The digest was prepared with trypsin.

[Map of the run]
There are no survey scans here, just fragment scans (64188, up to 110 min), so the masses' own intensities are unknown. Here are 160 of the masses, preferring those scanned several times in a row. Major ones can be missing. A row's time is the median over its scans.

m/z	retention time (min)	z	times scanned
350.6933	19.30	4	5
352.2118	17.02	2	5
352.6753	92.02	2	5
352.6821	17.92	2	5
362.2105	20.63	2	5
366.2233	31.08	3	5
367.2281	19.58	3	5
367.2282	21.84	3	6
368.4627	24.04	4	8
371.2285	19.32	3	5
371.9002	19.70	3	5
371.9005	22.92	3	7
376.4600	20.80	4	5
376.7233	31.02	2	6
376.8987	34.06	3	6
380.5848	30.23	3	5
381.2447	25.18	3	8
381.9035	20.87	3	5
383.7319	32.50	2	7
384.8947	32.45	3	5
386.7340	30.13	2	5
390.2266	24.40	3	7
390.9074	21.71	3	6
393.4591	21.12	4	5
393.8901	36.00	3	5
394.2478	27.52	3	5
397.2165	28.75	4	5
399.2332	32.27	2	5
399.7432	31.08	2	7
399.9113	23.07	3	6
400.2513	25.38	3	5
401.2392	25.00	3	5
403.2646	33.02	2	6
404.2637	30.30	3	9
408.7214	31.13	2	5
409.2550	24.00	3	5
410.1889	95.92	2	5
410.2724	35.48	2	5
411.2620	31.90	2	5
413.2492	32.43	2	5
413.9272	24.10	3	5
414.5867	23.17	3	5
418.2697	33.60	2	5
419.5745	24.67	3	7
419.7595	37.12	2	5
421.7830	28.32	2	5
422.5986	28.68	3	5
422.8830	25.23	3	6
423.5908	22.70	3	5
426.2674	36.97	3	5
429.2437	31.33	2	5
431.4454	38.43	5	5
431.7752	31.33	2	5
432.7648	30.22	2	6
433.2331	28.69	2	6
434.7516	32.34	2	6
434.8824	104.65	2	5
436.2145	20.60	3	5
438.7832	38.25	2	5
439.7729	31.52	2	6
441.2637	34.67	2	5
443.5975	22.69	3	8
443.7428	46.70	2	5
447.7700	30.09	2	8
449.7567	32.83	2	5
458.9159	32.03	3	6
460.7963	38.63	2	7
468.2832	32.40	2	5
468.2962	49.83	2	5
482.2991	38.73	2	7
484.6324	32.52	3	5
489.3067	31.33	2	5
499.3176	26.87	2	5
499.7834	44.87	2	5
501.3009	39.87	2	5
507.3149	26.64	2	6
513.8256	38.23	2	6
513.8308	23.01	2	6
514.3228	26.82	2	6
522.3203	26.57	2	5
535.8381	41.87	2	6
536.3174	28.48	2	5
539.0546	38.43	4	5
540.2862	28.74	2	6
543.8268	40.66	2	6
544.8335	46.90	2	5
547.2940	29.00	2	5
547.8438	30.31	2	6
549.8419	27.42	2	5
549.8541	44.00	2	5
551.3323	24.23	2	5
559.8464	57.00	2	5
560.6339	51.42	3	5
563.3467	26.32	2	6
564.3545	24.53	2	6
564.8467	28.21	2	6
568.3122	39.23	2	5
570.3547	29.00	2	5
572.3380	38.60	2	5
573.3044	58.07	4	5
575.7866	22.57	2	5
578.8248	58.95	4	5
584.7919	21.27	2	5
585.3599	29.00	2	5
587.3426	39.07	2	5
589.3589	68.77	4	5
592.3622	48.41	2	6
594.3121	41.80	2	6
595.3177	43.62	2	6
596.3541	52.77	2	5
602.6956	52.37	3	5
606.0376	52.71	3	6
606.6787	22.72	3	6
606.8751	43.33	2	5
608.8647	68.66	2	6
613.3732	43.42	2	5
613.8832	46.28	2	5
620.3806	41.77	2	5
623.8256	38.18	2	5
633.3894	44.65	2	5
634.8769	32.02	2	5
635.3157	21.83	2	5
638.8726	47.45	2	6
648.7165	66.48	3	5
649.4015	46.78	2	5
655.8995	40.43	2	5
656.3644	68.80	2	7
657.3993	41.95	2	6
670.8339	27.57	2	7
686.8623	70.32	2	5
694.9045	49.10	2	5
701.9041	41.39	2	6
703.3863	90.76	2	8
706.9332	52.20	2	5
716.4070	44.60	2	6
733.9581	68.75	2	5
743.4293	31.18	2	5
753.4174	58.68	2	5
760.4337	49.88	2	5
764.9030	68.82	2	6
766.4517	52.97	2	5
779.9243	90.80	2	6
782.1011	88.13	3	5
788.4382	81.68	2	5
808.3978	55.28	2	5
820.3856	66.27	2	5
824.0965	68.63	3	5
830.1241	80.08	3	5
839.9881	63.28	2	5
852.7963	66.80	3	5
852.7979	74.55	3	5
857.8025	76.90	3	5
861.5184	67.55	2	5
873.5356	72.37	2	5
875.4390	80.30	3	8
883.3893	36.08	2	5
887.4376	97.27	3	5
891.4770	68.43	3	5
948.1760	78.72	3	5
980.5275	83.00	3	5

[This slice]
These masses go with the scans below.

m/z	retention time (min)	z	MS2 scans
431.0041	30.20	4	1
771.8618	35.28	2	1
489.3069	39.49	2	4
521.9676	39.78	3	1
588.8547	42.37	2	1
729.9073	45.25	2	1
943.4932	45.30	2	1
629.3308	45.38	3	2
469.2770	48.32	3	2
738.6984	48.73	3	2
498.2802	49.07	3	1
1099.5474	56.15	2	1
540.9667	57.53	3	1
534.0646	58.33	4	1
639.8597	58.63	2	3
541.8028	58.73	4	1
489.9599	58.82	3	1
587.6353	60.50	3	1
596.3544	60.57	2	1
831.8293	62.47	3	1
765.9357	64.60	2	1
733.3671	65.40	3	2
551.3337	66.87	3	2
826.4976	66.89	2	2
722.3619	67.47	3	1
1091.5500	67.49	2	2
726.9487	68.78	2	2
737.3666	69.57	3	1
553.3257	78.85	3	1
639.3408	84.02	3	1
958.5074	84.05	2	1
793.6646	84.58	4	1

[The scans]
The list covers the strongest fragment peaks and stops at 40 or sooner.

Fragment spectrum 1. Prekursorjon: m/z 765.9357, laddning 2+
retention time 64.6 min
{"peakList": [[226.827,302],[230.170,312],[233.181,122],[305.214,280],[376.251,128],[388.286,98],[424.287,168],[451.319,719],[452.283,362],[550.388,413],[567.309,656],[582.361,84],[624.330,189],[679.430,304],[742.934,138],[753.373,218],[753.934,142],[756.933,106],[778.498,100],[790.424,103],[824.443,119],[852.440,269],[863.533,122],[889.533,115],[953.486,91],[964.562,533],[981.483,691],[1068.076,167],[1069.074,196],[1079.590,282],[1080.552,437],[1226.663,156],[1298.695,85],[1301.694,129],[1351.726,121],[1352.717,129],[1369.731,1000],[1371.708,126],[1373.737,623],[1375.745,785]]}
What each peak is: y1+ +K(tmtpro) (451.319) | y3+ +DL (679.430) | y4+ +V (778.498) | y6+ +AD (964.562) | y7+ +D (1079.590) | b1+ +(tmtpro)-F (452.283) | b2+ +D (567.309) | b4+ +AD (753.373) | b5+ +V (852.440) | b7+ +DL (1080.552) | a1+ (424.287) | a5+ (824.443) | prec-H2O++ (756.933) | whole tag (305.214)
Candidates, best first:
  (tmtpro)-FDADVDLK(tmtpro)	95%

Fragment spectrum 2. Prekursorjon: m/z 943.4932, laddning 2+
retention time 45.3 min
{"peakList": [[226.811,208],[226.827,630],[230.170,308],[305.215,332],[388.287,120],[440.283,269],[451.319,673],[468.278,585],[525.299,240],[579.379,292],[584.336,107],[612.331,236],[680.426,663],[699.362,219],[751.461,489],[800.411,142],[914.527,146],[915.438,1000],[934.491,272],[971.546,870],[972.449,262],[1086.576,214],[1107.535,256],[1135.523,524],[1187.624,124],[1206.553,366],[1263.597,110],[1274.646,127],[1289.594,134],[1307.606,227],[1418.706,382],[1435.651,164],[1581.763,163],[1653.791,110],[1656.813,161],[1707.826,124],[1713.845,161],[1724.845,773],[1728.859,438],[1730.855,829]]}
What each peak is: y1+ +K(tmtpro) (451.319) | y2+ +Q (579.379) | y3+ +T (680.426) | y4+ +A (751.461) | y5+ +Y (914.527) | y6+ +G (971.546) | y7+ +D (1086.576) | y8+ +T (1187.624) | y9+ +S (1274.646) | y11+ +GS (1418.706) | b1+ +(tmtpro)-Y (468.278) | b2+ +G (525.299) | b3+ +S (612.331) | b4+ +S (699.362) | b5+ +T (800.411) | b6+ +D (915.438) | b8+ +GY (1135.523) | b9+ +A (1206.553) | b10+ +T (1307.606) | b10-H2O+ (1289.594) | a1+ (440.283) | a3+ (584.336) | prec-H2O++ (934.491) | whole tag (305.215)
Candidates, best first:
  (tmtpro)-YGSSTDGYATQK(tmtpro)	99%

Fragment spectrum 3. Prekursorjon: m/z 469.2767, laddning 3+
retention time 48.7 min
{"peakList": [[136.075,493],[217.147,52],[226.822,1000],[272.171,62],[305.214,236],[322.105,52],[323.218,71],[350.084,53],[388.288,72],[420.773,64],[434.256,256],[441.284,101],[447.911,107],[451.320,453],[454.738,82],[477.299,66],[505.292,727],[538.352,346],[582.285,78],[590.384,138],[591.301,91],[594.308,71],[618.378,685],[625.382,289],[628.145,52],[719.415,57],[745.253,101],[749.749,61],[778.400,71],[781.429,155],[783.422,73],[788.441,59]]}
What each peak is: y1+ +K(tmtpro) (451.320) | y2+ +S (538.352) | y3+ +S (625.382) | y4+ +Y (788.441) | b1+ +(tmtpro)-E (434.256) | b2+ +A (505.292) | b3+ +I (618.378) | b4+ +Y (781.429) | a2+ (477.299) | a3+ (590.384) | immonium Y (136.075) | whole tag (305.214)
Candidates, best first:
  (tmtpro)-EAIYSSK(tmtpro)	99%

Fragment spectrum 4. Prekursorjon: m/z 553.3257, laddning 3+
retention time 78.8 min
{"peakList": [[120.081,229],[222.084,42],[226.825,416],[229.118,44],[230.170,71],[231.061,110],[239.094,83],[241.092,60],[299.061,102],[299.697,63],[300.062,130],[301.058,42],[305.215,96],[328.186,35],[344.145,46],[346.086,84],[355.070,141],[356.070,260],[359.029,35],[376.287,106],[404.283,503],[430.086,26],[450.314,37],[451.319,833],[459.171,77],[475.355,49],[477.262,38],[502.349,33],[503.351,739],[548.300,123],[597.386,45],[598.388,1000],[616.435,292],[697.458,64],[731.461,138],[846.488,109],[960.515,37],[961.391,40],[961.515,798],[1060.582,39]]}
What each peak is: y1+ +K(tmtpro) (451.319) | y2+ +F (598.388) | y2++ (299.697) | y3+ +V (697.458) | b1+ +(tmtpro)-V (404.283) | b2+ +V (503.351) | b3+ +L (616.435) | b4+ +D (731.461) | b5+ +D (846.488) | b6+ +D (961.515) | b7+ +V (1060.582) | a1+ (376.287) | a2+ (475.355) | int LD (229.118) | int DD (231.061) | int VLD (328.186) | int LDD (344.145) | int DDD (346.086) | int LDDD (459.171) | immonium F (120.081) | whole tag (305.215)
Candidates, best first:
  (tmtpro)-VVLDDDVFK(tmtpro)	99%

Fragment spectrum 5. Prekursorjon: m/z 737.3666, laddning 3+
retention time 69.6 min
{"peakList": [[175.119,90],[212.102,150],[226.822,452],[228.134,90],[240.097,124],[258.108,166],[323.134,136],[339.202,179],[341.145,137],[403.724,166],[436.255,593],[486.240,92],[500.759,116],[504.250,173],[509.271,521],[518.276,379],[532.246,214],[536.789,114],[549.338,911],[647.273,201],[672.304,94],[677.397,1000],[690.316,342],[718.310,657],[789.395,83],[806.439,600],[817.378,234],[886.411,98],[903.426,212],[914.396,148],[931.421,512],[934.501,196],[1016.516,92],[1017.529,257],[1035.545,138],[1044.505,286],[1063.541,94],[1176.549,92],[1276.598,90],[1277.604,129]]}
What each peak is: y1+ +R (175.119) | y5+ (532.246) | y6+ +D (647.273) | y7+ +A (718.310) | y8+ +V (817.378) | y9+ +N (931.421) | y10+ +L (1044.505) | y12+ +TM (1276.598) | b1+ +(tmtpro)-M (436.255) | b2+ +I (549.338) | b3+ +Q (677.397) | b4+ +E (806.439) | b5+ +Q (934.501) | b6+ +T (1035.545) | y9-NH3+ (914.396) | b6-H2O+ (1017.529) | int LN (228.134) | int QE-H2O (240.097) | int QE (258.108) | y12+ isotope (1277.604)
Candidates, best first:
  (tmtpro)-MIQEQTMLNVADNS(fo)GAR	80%

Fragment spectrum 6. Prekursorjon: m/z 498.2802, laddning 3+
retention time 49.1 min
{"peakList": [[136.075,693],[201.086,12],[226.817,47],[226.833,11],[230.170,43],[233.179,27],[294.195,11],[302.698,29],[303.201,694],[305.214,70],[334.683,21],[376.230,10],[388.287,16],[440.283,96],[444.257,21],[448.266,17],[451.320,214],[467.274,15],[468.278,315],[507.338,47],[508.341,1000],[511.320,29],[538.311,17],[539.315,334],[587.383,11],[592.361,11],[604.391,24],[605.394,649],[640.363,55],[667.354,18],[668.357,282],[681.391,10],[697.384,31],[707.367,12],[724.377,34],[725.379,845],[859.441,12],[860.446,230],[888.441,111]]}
What each peak is: y1+ +K(tmtpro) (451.320) | y2+ +G (508.341) | y3+ +P (605.394) | y3++ (303.201) | b1+ +(tmtpro)-Y (468.278) | b2+ +A (539.315) | b3+ +E (668.357) | b4+ +G (725.379) | b5+ +Y (888.441) | y3-H2O+ (587.383) | b4-H2O+ (707.367) | a1+ (440.283) | a2+ (511.320) | a3+ (640.363) | a4+ (697.384) | a5+ (860.446) | int AE (201.086) | immonium Y (136.075) | whole tag (305.214)
Candidates, best first:
  (tmtpro)-YAEGYPGK(tmtpro)	99%

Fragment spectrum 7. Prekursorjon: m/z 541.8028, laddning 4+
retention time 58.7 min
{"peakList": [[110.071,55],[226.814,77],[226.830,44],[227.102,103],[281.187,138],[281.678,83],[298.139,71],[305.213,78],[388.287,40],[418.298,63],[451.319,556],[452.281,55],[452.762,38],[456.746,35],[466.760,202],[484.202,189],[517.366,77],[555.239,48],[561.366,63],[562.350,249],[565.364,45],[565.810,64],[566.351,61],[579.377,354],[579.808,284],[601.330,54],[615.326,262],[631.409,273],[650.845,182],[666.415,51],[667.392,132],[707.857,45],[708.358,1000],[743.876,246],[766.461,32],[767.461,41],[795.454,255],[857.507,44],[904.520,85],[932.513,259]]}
What each peak is: y1+ +K(tmtpro) (451.319) | y2+ +Q (579.377) | b1+ +(tmtpro)-F (452.281) | b2+ +I (565.364) | b3+ +T (666.415) | b4+ +E (795.454) | b5+ +H (932.513) | b5++ (466.760) | b7++ +PE (579.808) | b8++ +A (615.326) | b9++ +A (650.845) | b10++ +D (708.358) | b11++ +A (743.876) | y2-H2O+ (561.366) | y2-NH3+ (562.350) | y2-NH3++ (281.678) | a4+ (767.461) | a5+ (904.520) | int PE (227.102) | int PEA (298.139) | int PEAAD (484.202) | int PEAADA (555.239) | immonium H (110.071) | whole tag (305.213)
Candidates, best first:
  (tmtpro)-FITEHPEAADAVQK(tmtpro)	99%

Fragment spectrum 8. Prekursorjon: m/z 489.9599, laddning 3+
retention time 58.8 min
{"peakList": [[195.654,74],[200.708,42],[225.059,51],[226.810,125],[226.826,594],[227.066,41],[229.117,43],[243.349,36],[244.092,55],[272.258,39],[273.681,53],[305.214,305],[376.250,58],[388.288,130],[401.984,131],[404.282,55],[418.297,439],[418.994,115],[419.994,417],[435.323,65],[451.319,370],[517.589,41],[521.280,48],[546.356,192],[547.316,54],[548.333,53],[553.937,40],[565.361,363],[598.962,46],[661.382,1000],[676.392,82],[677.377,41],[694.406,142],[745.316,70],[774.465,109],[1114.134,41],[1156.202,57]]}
What each peak is: y1+ +K(tmtpro) (451.319) | y2+ +N (565.361) | y3+ +E (694.406) | b1+ +(tmtpro)-I (418.297) | b2+ +Q (546.356) | b3+ +D (661.382) | b4+ +L (774.465) | y2-NH3+ (548.333) | y3-H2O+ (676.392) | y3-NH3+ (677.377) | int DL (229.117) | int QD (244.092) | whole tag (305.214)
Candidates, best first:
  (tmtpro)-IQDLENK(tmtpro)	99%

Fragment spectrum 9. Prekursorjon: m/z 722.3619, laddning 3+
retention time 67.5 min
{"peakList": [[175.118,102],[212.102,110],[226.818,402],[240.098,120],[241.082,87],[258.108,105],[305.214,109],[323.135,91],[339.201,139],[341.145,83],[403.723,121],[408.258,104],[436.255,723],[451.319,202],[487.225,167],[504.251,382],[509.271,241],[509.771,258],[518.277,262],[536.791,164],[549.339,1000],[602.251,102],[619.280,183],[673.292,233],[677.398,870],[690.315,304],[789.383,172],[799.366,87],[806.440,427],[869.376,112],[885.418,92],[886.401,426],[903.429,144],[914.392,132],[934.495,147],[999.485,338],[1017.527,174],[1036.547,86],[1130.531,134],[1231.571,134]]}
What each peak is: y1+ +R (175.118) | y5+ (504.251) | y6+ +D (619.280) | y7+ +A (690.315) | y8+ +V (789.383) | y9+ +N(-nh3) (886.401) | y10+ +L (999.485) | y11+ +M (1130.531) | y12+ +T (1231.571) | b1+ +(tmtpro)-M (436.255) | b2+ +I (549.339) | b3+ +Q (677.398) | b4+ +E (806.440) | b5+ +Q (934.495) | y5-NH3+ (487.225) | y6-NH3+ (602.251) | y7-NH3+ (673.292) | y9-NH3+ (869.376) | b6-H2O+ (1017.527) | a1+ (408.258) | int QE-H2O (240.098) | int QE (258.108) | whole tag (305.214)
Candidates, best first:
  (tmtpro)-MIQEQTMLN(-nh3)VADNSGAR	75%

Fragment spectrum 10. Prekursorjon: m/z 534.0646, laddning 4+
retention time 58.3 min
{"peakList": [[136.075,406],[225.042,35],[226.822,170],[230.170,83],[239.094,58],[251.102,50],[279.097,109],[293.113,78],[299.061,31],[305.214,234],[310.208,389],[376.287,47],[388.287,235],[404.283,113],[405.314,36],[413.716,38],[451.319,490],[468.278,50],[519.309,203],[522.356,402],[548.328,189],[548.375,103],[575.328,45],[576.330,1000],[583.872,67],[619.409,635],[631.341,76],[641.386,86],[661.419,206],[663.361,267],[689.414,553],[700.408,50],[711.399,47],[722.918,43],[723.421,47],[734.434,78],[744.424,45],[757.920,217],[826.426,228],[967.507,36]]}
What each peak is: y1+ +K(tmtpro) (451.319) | y2+ +A (522.356) | y3+ +P (619.409) | y3++ (310.208) | y4+ +D (734.434) | y5++ +K(tmtpro) (583.872) | y6++ +D (641.386) | y7++ +Y (722.918) | b1+ +(tmtpro)-V (404.283) | b2+ +D (519.309) | b3+ +G (576.330) | b4+ +I (689.414) | b6+ +YD (967.507) | b7++ +K(tmtpro) (700.408) | b8++ +D (757.920) | a1+ (376.287) | a4+ (661.419) | int YD-CO (251.102) | int YD (279.097) | int DK(tmtpro)D (663.361) | int YDK(tmtpro) (711.399) | int YDK(tmtpro)D (826.426) | immonium Y (136.075) | whole tag (305.214) | y7++ isotope (723.421)
Candidates, best first:
  (tmtpro)-VDGIYDK(tmtpro)DPAK(tmtpro)	99%

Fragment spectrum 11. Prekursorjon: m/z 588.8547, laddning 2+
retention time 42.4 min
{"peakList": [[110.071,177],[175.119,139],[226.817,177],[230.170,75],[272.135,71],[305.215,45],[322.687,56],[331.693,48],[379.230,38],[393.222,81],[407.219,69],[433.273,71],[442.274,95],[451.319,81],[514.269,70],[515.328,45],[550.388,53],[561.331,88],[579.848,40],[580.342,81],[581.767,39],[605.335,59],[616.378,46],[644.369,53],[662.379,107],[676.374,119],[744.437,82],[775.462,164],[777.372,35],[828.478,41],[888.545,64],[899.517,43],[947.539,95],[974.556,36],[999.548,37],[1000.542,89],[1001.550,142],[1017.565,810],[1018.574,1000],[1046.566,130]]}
What each peak is: y1+ +R (175.119) | y4+ +LLN (515.328) | y5+ +T (616.378) | y6+ +Q (744.437) | b1+ +(tmtpro)-Q (433.273) | b2+ +Q (561.331) | b3+ +T (662.379) | b4+ +L (775.462) | b5+ +L (888.545) | y2-NH3+ (272.135) | b3-H2O+ (644.369) | prec-H2O++ (579.848) | prec-NH3++ (580.342) | whole tag (305.215)
Candidates, best first:
  (tmtpro)-QQTLLNR	99%

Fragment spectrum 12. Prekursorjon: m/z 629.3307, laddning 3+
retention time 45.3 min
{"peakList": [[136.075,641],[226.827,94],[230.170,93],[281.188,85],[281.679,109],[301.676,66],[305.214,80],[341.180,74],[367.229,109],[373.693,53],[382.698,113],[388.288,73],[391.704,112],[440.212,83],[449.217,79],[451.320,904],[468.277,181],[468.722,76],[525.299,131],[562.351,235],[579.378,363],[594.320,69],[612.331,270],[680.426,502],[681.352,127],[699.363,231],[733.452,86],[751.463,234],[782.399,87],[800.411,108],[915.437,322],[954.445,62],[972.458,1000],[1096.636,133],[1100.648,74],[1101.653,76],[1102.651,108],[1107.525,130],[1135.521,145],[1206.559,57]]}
The same neutral mass as scan 2, at another charge and at about the same time. Shared peaks include that scan's b5+, b6+, b8+, b9+, y1+, y2+, y3+ and y4+.
What each peak is: y1+ +K(tmtpro) (451.320) | y2+ +Q (579.378) | y3+ +T (680.426) | y4+ +A (751.463) | y8++ (594.320) | y10++ +SS (681.352) | b1+ +(tmtpro)-Y (468.277) | b2+ +G (525.299) | b3+ +S (612.331) | b4+ +S (699.363) | b5+ +T (800.411) | b6+ +D (915.437) | b7+ +G (972.458) | b8+ +Y (1135.521) | b9+ +A (1206.559) | y2-NH3+ (562.351) | y2-NH3++ (281.679) | y4-H2O+ (733.452) | y4-H2O++ (367.229) | b5-H2O+ (782.399) | b7-H2O+ (954.445) | a8+ (1107.525) | immonium Y (136.075) | whole tag (305.214)
Candidates, best first:
  (tmtpro)-YGSSTDGYATQK(tmtpro)	99%

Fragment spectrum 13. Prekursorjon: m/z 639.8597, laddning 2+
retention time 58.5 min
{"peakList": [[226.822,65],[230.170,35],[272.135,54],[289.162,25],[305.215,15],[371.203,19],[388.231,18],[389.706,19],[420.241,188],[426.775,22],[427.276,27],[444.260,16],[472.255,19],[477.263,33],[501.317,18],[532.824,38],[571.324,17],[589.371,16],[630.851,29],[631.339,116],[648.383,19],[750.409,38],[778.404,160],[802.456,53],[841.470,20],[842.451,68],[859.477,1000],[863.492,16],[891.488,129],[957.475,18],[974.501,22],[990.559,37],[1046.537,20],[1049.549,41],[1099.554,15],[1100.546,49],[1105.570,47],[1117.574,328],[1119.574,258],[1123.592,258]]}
What each peak is: y2+ +NR (289.162) | y3+ +V (388.231) | y4+ +L (501.317) | y5+ +F (648.383) | y7+ +PG (802.456) | y8+ +G (859.477) | b1+ +(tmtpro)-D (420.241) | b2+ +G (477.263) | b4+ +PG (631.339) | b5+ +F (778.404) | b6+ +L (891.488) | b7+ +V (990.559) | y2-NH3+ (272.135) | y3-NH3+ (371.203) | y8-NH3+ (842.451) | a5+ (750.409) | a6+ (863.492) | prec-H2O++ (630.851) | whole tag (305.215)
Candidates, best first:
  (tmtpro)-DGPGFLVNR	99%

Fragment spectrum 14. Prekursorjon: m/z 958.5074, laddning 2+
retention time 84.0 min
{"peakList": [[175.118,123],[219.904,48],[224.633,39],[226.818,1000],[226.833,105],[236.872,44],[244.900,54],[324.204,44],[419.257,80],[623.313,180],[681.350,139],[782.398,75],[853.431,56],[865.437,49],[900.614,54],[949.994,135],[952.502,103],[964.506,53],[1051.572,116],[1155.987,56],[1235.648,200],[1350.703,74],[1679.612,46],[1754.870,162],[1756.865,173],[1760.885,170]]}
What each peak is: y1+ +R (175.118) | y5+ (623.313) | y7+ +LE (865.437) | y8+ +V (964.506) | y11+ +TAV (1235.648) | b1+ +(tmtpro)-N (419.257) | b3+ +FD (681.350) | b4+ +T (782.398) | b5+ +A (853.431) | b6+ +V (952.502) | b7+ +V (1051.572) | prec-NH3++ (949.994)
Candidates, best first:
  (tmtpro)-NFDTAVVLEGIYDR	99%

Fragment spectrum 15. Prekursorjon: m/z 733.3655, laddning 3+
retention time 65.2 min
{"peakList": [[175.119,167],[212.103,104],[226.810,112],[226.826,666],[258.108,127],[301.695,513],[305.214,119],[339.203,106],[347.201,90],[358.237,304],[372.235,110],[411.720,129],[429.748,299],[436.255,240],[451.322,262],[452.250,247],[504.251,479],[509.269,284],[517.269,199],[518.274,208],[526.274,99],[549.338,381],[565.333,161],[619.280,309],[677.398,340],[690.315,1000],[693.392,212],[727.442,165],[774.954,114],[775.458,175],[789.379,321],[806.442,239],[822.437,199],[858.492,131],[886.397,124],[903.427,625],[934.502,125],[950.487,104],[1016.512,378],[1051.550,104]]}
What each peak is: y1+ +R (175.119) | y5+ (504.251) | y6+ +D (619.280) | y7+ +A (690.315) | y8+ +V (789.379) | y9+ +N (903.427) | y10+ +L (1016.512) | b1+ +(tmtpro)-M(ox) (452.250) | b2+ +I (565.333) | b3+ +Q (693.392) | b4+ +E (822.437) | b5+ +Q (950.487) | b6+ +T (1051.550) | y9-NH3+ (886.397) | int QE (258.108) | whole tag (305.214)
Candidates, best first:
  (tmtpro)-M(ox)IQEQTMLNVADNSGAR	95%

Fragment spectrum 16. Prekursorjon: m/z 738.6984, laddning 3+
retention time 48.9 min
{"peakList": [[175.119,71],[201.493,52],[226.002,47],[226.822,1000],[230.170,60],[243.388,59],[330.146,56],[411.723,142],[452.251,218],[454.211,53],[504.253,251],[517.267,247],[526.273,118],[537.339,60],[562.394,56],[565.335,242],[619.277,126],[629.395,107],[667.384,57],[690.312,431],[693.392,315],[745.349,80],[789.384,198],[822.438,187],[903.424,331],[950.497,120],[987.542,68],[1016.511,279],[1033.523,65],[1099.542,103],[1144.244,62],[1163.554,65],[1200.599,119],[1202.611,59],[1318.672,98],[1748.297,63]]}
Compared with scan 15, this peptide measures about 16.00 Da heavier. Shared peaks include that scan's b5+, y1+, y5+, y6+, y7+, y8+, y9+ and y10+.
What each peak is: y1+ +R (175.119) | y5+ (504.253) | y6+ +D (619.277) | y7+ +A (690.312) | y8+ +V (789.384) | y9+ +N (903.424) | y10+ +L (1016.511) | y11+ +M(ox) (1163.554) | b1+ +(tmtpro)-M(ox) (452.251) | b2+ +I (565.335) | b3+ +Q (693.392) | b4+ +E (822.438) | b5+ +Q (950.497) | y11-CH4SO+ (1099.542) | y12-CH4SO+ (1200.599) | b3-CH4SO+ (629.395) | b6-CH4SO+ (987.542) | b6-H2O+ (1033.523) | a2+ (537.339)
Candidates, best first:
  (tmtpro)-M(ox)IQEQTM(ox)LNVADNSGAR	99%

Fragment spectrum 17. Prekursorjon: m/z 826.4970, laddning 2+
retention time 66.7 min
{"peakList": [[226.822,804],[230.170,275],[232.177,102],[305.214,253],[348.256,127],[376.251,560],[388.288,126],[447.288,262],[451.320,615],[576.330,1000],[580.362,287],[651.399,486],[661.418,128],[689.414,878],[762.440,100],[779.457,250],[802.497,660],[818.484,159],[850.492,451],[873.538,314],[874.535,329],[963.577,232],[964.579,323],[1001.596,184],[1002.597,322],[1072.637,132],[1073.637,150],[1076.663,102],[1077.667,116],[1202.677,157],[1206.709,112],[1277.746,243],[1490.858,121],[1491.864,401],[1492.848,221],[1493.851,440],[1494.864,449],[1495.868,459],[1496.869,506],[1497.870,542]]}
What each peak is: y1+ +K(tmtpro) (451.320) | y2+ +E (580.362) | y3+ +A (651.399) | y4+ +Q (779.457) | y5+ +A (850.492) | y6+ +I (963.577) | y7+ +I (1076.663) | b1+ +(tmtpro)-A (376.251) | b2+ +A (447.288) | b3+ +E (576.330) | b4+ +I (689.414) | b5+ +I (802.497) | b6+ +A (873.538) | b7+ +Q (1001.596) | b8+ +A (1072.637) | a1+ (348.256) | a4+ (661.418) | whole tag (305.214) | b6+ isotope (874.535) | b8+ isotope (1073.637) | y7+ isotope (1077.667)
Candidates, best first:
  (tmtpro)-AAEIIAQAEK(tmtpro)	99%

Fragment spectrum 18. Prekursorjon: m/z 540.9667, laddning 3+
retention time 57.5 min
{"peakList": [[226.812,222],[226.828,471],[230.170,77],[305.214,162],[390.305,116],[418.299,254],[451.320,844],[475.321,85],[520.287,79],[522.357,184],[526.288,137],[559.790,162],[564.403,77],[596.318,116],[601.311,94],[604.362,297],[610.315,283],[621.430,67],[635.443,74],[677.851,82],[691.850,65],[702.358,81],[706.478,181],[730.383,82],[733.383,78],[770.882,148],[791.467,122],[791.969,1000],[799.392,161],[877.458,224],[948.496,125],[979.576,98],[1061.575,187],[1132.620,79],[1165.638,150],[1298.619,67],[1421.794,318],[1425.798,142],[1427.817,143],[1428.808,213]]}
What each peak is: no assignments
Candidates, best first: unassigned

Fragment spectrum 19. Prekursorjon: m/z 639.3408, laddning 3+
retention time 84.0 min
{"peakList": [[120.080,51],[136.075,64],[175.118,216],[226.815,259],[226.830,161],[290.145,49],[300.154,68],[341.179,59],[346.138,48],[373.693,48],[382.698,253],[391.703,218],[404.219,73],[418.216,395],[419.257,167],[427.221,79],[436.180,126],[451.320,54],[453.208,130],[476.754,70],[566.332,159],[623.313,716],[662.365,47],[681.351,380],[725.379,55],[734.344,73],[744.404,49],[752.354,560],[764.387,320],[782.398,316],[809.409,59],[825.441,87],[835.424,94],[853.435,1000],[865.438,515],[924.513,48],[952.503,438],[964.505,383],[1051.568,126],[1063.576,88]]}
Same neutral mass as scan 14, in a different charge state and at about the same time. Shared peaks include scan 14's b4+, b5+, b6+, b7+, y1+, y5+, y7+ and y8+.
What each peak is: y1+ +R (175.118) | y2+ +D (290.145) | y3+ +Y (453.208) | y5+ +GI (623.313) | y6+ +E (752.354) | y7+ +L (865.438) | y8+ +V (964.505) | y9+ +V (1063.576) | b1+ +(tmtpro)-N (419.257) | b3+ +FD (681.351) | b4+ +T (782.398) | b5+ +A (853.435) | b6+ +V (952.503) | b7+ +V (1051.568) | y3-NH3+ (436.180) | y6-H2O+ (734.344) | b4-H2O+ (764.387) | b5-H2O+ (835.424) | a5+ (825.441) | a6+ (924.513) | int LEG (300.154) | immonium F (120.080) | immonium Y (136.075)
Candidates, best first:
  (tmtpro)-NFDTAVVLEGIYDR	99%

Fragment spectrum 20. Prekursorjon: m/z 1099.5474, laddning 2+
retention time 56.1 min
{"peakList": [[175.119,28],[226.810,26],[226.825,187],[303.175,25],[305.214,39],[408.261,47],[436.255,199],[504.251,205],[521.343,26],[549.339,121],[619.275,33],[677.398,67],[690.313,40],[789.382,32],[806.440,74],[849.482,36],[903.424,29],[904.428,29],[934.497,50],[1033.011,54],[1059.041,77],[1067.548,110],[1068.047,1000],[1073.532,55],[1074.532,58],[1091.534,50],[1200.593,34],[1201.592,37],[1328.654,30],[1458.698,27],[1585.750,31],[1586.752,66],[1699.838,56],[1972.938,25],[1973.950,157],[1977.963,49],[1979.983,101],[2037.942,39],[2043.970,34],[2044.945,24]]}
Same neutral mass as scan 15, in a different charge state, but 9 min earlier. A modification may sit on another residue here, which would move the fragments between the two sites. Shared peaks include that scan's y1+, y5+, y6+, y7+, y8+ and y9+.
What each peak is: y1+ +R (175.119) | y3+ +GA (303.175) | y5+ +NS (504.251) | y6+ +D (619.275) | y7+ +A (690.313) | y8+ +V (789.382) | y9+ +N (903.424) | b1+ +(tmtpro)-M (436.255) | b2+ +I (549.339) | b3+ +Q (677.398) | b4+ +E (806.440) | b5+ +Q (934.497) | y12-CH4SO+ (1200.593) | y13-CH4SO+ (1328.654) | y15-CH4SO+ (1585.750) | a1+ (408.261) | a2+ (521.343) | prec-CH4SO++ (1067.548) | whole tag (305.214) | y9+ isotope (904.428) | y12-CH4SO+ isotope (1201.592)
Candidates, best first:
  (tmtpro)-MIQEQTM(ox)LNVADNSGAR	99%

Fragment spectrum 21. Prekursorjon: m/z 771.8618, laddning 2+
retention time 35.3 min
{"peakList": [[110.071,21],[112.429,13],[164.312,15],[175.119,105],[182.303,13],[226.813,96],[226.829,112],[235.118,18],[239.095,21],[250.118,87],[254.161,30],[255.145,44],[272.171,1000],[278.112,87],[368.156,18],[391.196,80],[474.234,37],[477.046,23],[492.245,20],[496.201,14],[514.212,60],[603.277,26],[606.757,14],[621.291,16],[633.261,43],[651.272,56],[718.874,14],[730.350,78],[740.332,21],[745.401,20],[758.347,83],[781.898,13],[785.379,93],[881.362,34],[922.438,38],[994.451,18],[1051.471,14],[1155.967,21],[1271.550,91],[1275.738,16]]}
What each peak is: y1+ +R (175.119) | y2+ +P (272.171) | y7+ (785.379) | y8+ +H (922.438) | y9+ +E (1051.471) | b2+ +NY (278.112) | b3+ +L (391.196) | b4+ +T (492.245) | b5+ +E (621.291) | b6+ +H (758.347) | b11+ (1271.550) | y2-H2O+ (254.161) | y2-NH3+ (255.145) | b4-H2O+ (474.234) | b5-H2O+ (603.277) | b6-H2O+ (740.332) | a2+ (250.118) | a6+ (730.350) | int HP (235.118) | int TEH (368.156) | int PEATD (514.212) | immonium H (110.071)
Candidates, best first:
  NYLTEHPEATDPR	99%

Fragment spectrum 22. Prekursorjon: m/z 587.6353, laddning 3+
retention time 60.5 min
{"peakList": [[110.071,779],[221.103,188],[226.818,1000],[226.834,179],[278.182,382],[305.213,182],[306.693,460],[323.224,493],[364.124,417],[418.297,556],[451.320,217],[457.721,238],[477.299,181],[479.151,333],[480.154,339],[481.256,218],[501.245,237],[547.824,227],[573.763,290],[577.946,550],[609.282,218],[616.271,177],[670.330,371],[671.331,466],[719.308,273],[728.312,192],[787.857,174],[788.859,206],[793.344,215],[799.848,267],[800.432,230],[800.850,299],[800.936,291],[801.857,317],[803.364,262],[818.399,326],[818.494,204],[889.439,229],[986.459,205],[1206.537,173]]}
What each peak is: y3+ +YYR (501.245) | y4+ +D (616.271) | y8+ (986.459) | y10+ +GY (1206.537) | b1+ +(tmtpro)-I (418.297) | b2++ +H (278.182) | b3++ +G (306.693) | b6++ +YAD (481.256) | immonium H (110.071) | whole tag (305.213)
Candidates, best first:
  (tmtpro)-IHGYADAIDYYR	99%

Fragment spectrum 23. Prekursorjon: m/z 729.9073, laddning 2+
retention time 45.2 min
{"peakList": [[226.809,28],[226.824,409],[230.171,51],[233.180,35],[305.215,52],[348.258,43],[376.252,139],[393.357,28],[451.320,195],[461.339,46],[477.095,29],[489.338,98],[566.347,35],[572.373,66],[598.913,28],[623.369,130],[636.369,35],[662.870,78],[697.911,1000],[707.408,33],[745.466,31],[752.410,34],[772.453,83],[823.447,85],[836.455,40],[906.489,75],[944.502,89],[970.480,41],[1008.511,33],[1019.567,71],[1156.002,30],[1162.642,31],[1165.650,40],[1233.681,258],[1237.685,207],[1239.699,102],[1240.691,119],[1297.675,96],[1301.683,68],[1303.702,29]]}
What each peak is: y1+ +K(tmtpro) (451.320) | y2+ +D (566.347) | y3+ +G (623.369) | y4+ +E (752.410) | y5+ +A (823.447) | y6+ +M(ox) (970.480) | b1+ +(tmtpro)-A (376.252) | b2+ +L (489.338) | b3+ +M(ox) (636.369) | b4+ +A (707.408) | b5+ +E (836.455) | y6-CH4SO+ (906.489) | y7-CH4SO+ (1019.567) | b3-CH4SO+ (572.373) | b5-CH4SO+ (772.453) | b7-CH4SO+ (944.502) | a1+ (348.258) | a2+ (461.339) | prec-CH4SO++ (697.911) | whole tag (305.215)
Candidates, best first:
  (tmtpro)-ALM(ox)AEGDK(tmtpro)	99%

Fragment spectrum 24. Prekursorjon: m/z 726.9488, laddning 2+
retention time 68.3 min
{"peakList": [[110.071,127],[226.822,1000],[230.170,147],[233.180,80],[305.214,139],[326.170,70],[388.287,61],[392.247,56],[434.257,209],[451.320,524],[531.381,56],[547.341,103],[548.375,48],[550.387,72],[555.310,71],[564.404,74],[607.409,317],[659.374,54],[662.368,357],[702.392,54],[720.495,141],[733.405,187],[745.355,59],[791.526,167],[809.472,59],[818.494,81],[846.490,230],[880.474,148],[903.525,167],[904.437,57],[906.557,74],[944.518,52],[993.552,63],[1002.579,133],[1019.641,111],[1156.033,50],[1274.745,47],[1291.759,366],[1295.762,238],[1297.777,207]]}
What each peak is: y1+ +K(tmtpro) (451.320) | y2+ +V (550.387) | y3+ +G (607.409) | y4+ +L (720.495) | y5+ +A (791.526) | y6+ +D (906.557) | y7+ +L (1019.641) | b1+ +(tmtpro)-E (434.257) | b2+ +L (547.341) | b3+ +D (662.368) | b4+ +A (733.405) | b5+ +L (846.490) | b7+ +GV (1002.579) | a5+ (818.494) | whole tag (305.214)
Candidates, best first:
  (tmtpro)-ELDALGVK(tmtpro)	99%

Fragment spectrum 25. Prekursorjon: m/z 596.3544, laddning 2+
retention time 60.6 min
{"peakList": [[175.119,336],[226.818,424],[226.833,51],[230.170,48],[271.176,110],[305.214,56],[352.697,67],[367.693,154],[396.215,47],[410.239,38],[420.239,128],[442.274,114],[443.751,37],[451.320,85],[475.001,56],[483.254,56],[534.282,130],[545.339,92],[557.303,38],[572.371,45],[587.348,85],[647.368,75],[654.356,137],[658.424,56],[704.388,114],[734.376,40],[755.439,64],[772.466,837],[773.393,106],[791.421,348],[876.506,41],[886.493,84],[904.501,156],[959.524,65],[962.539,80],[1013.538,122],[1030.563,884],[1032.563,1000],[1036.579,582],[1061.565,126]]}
What each peak is: y1+ +R (175.119) | y5+ (545.339) | y6+ +L (658.424) | y7+ +N (772.466) | b1+ +(tmtpro)-D (420.239) | b2+ +N (534.282) | b3+ +L (647.368) | b4+ +G (704.388) | b5+ +S (791.421) | b6+ +I (904.501) | y2-NH3+ (271.176) | y7-NH3+ (755.439) | b6-H2O+ (886.493) | a6+ (876.506) | prec-H2O++ (587.348) | whole tag (305.214)
Candidates, best first:
  (tmtpro)-DNLGSIIR	98%

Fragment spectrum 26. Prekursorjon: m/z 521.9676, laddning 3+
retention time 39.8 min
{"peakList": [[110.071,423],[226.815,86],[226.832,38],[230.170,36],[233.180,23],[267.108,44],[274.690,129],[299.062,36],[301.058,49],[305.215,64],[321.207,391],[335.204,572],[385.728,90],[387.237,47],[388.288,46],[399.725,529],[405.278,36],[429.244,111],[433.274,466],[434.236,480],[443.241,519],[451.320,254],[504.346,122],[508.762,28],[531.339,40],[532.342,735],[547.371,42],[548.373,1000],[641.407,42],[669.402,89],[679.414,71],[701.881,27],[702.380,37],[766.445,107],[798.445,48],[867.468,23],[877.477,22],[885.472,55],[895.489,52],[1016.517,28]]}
What each peak is: y1+ +K(tmtpro) (451.320) | y2+ +P (548.373) | y2++ (274.690) | y3+ +M (679.414) | y4+ +S (766.445) | y5+ +E (895.489) | b1+ +(tmtpro)-Q (433.274) | b2+ +V (532.342) | b3+ +H (669.402) | b3++ (335.204) | b4+ +E (798.445) | b4++ (399.725) | b5+ +S (885.472) | b5++ (443.241) | b6+ +M (1016.517) | b6++ (508.762) | y5-H2O+ (877.477) | b5-H2O+ (867.468) | b5-H2O++ (434.236) | a1+ (405.278) | a2+ (504.346) | a3+ (641.407) | int HE (267.108) | immonium H (110.071) | whole tag (305.215)
Candidates, best first:
  (tmtpro)-QVHESMPK(tmtpro)	90%

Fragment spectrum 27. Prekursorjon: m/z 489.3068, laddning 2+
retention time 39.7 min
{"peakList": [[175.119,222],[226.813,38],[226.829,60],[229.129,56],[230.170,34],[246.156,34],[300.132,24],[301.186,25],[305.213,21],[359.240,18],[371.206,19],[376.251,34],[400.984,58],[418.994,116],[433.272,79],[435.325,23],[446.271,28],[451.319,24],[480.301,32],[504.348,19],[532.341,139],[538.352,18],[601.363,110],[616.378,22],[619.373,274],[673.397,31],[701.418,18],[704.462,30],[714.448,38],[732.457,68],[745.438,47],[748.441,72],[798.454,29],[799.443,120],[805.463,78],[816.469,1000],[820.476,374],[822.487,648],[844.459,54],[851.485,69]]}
What each peak is: y1+ +R (175.119) | y2+ +A (246.156) | y3+ +I (359.240) | y4+ +S (446.271) | y6+ +AV (616.378) | b2+ +(tmtpro)-GA (433.272) | b3+ +V (532.341) | b4+ +S (619.373) | b5+ +I (732.457) | y2-NH3+ (229.129) | b4-H2O+ (601.363) | b5-H2O+ (714.448) | a3+ (504.348) | a5+ (704.462) | prec-H2O++ (480.301) | whole tag (305.213)
Candidates, best first:
  (tmtpro)-GAVSIAR	99%

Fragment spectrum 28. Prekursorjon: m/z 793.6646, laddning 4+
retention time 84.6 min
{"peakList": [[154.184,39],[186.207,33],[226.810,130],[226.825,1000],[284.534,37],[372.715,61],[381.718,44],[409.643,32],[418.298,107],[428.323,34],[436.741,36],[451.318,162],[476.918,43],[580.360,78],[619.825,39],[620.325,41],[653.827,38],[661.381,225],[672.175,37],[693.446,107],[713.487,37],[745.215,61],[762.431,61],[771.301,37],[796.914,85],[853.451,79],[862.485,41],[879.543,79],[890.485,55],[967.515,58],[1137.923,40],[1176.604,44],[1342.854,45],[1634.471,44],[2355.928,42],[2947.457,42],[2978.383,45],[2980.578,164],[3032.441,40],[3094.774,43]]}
What each peak is: y1+ +K(tmtpro) (451.318) | y2+ +E (580.360) | y3+ +I (693.446) | y5+ +SV (879.543) | y11++ (796.914) | y12++ +I (853.451) | y14++ +DL (967.515) | b1+ +(tmtpro)-I (418.298) | b4+ +GGE (661.381) | b5+ +T (762.431) | b6+ +Q (890.485)
Candidates, best first:
  (tmtpro)-IGGETQSNFDLIFDEANHSVIEK(tmtpro)	99%

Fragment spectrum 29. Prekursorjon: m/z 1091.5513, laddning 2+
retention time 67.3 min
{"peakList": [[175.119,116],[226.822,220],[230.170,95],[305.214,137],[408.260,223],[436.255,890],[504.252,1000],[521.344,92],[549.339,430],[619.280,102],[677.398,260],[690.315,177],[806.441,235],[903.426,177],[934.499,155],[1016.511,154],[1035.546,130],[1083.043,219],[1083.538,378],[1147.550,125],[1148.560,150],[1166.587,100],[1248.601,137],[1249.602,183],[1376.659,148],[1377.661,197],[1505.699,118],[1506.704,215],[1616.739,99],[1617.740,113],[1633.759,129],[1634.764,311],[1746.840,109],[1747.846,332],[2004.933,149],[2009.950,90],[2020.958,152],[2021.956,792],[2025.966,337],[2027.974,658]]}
Against scan 15, the neutral mass is about 15.99 Da lighter. Shared peaks include scan 15's y1+, y5+, y6+, y7+, y9+ and y10+. Moved by the same mass: scan 15's b1+ to 436.255, b2+ to 549.339, b3+ to 677.398, b4+ to 806.441, b5+ to 934.499.
What each peak is: y1+ +R (175.119) | y5+ (504.252) | y6+ +D (619.280) | y7+ +A (690.315) | y9+ +NV (903.426) | y10+ +L (1016.511) | y11+ +M (1147.550) | y12+ +T (1248.601) | y13+ +Q (1376.659) | y14+ +E (1505.699) | y15+ +Q (1633.759) | y16+ +I (1746.840) | b1+ +(tmtpro)-M (436.255) | b2+ +I (549.339) | b3+ +Q (677.398) | b4+ +E (806.441) | b5+ +Q (934.499) | b6+ +T (1035.546) | b7+ +M (1166.587) | y15-NH3+ (1616.739) | a1+ (408.260) | a2+ (521.344) | prec-NH3++ (1083.043) | whole tag (305.214) | prec-NH3++ isotope (1083.538) | y11+ isotope (1148.560) | y12+ isotope (1249.602) | y13+ isotope (1377.661) | y15-NH3+ isotope (1617.740)
Candidates, best first:
  (tmtpro)-MIQEQTMLNVADNSGAR	99%

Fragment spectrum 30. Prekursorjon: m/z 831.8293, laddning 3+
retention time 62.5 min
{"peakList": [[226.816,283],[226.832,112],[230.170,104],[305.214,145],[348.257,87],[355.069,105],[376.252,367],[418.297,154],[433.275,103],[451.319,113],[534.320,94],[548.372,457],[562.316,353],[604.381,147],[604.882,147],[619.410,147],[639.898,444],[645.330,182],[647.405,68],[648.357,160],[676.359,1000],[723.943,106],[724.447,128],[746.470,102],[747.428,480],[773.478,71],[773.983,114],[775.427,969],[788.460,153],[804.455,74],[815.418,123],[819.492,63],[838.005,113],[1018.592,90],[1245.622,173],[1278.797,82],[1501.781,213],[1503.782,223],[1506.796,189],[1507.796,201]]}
What each peak is: y1+ +K(tmtpro) (451.319) | y2+ +P (548.372) | y3+ +A (619.410) | y5+ +AE (819.492) | b5++ (604.381) | b6+ +A (1278.797) | b6++ (639.898) | b8++ +PA (723.943) | b9++ +V (773.478) | b10++ +E (838.005) | whole tag (305.214) | b5++ isotope (604.882) | b8++ isotope (724.447) | b9++ isotope (773.983)
Candidates, best first:
  (tmtpro)-K(tmtpro)LVEEAPAVEAEAPK(tmtpro)	99%

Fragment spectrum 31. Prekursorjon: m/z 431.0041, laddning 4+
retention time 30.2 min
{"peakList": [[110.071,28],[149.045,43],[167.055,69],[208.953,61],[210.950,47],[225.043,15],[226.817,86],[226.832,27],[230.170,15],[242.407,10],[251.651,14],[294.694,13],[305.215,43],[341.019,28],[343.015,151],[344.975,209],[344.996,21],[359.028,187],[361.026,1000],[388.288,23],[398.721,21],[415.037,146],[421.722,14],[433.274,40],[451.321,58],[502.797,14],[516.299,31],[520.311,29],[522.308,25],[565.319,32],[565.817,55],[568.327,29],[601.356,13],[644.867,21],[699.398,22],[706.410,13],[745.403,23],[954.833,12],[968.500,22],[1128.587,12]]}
What each peak is: y1+ +K(tmtpro) (451.321) | y2++ +H (294.694) | y6++ (516.299) | y8++ +GI (601.356) | y9++ +S (644.867) | b1+ +(tmtpro)-Q (433.274) | b2+ +S (520.311) | immonium H (110.071) | whole tag (305.215)
Candidates, best first:
  (tmtpro)-QSGIGRETHK(tmtpro)	90%

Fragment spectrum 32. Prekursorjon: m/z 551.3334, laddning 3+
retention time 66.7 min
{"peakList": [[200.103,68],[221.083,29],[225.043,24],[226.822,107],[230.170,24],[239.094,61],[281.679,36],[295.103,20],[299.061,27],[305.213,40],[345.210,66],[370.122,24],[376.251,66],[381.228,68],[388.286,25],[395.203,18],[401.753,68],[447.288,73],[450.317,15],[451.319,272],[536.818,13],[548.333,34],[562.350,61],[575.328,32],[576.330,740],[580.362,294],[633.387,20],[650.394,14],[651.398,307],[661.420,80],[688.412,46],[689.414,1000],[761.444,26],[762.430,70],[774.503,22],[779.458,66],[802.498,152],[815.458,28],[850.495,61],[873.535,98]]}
The same neutral mass as scan 17, at another charge and at about the same time. Recurring here: that scan's b4+, b5+, b6+, y1+, y2+, y3+, y4+ and y5+.
What each peak is: y1+ +K(tmtpro) (451.319) | y2+ +E (580.362) | y3+ +A (651.398) | y4+ +Q (779.458) | y5+ +A (850.495) | b1+ +(tmtpro)-A (376.251) | b2+ +A (447.288) | b3+ +E (576.330) | b4+ +I (689.414) | b5+ +I (802.498) | b6+ +A (873.535) | y2-H2O+ (562.350) | y2-H2O++ (281.679) | y3-H2O+ (633.387) | y4-H2O+ (761.444) | y4-NH3+ (762.430) | y4-H2O++ (381.228) | a3+ (548.333) | a4+ (661.420) | a5+ (774.503) | int AQ (200.103) | whole tag (305.213)
Candidates, best first:
  (tmtpro)-AAEIIAQAEK(tmtpro)	99%

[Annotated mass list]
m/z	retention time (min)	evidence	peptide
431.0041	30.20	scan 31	(tmtpro)-QSGIGRETHK(tmtpro)
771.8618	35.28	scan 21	NYLTEHPEATDPR
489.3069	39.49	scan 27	(tmtpro)-GAVSIAR
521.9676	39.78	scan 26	(tmtpro)-QVHESMPK(tmtpro)
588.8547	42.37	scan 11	(tmtpro)-QQTLLNR
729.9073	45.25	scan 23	(tmtpro)-ALM(ox)AEGDK(tmtpro)
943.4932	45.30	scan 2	(tmtpro)-YGSSTDGYATQK(tmtpro)
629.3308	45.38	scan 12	(tmtpro)-YGSSTDGYATQK(tmtpro)
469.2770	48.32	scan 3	(tmtpro)-EAIYSSK(tmtpro)
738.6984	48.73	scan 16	(tmtpro)-M(ox)IQEQTM(ox)LNVADNSGAR
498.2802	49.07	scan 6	(tmtpro)-YAEGYPGK(tmtpro)
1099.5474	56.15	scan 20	(tmtpro)-MIQEQTM(ox)LNVADNSGAR
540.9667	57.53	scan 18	no label
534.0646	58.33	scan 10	(tmtpro)-VDGIYDK(tmtpro)DPAK(tmtpro)
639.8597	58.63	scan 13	(tmtpro)-DGPGFLVNR
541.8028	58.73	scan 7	(tmtpro)-FITEHPEAADAVQK(tmtpro)
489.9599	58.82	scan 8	(tmtpro)-IQDLENK(tmtpro)
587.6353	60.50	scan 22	(tmtpro)-IHGYADAIDYYR
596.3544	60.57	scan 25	(tmtpro)-DNLGSIIR
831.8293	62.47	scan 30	(tmtpro)-K(tmtpro)LVEEAPAVEAEAPK(tmtpro)
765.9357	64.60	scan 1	(tmtpro)-FDADVDLK(tmtpro)
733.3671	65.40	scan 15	(tmtpro)-M(ox)IQEQTMLNVADNSGAR
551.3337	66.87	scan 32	(tmtpro)-AAEIIAQAEK(tmtpro)
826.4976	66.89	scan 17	(tmtpro)-AAEIIAQAEK(tmtpro)
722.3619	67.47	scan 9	(tmtpro)-MIQEQTMLN(-nh3)VADNSGAR (uncertain)
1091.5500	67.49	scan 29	(tmtpro)-MIQEQTMLNVADNSGAR
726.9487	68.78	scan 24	(tmtpro)-ELDALGVK(tmtpro)
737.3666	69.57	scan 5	(tmtpro)-MIQEQTMLNVADNS(fo)GAR (uncertain)
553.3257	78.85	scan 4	(tmtpro)-VVLDDDVFK(tmtpro)
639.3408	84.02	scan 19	(tmtpro)-NFDTAVVLEGIYDR
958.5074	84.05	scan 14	(tmtpro)-NFDTAVVLEGIYDR
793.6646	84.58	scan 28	(tmtpro)-IGGETQSNFDLIFDEANHSVIEK(tmtpro)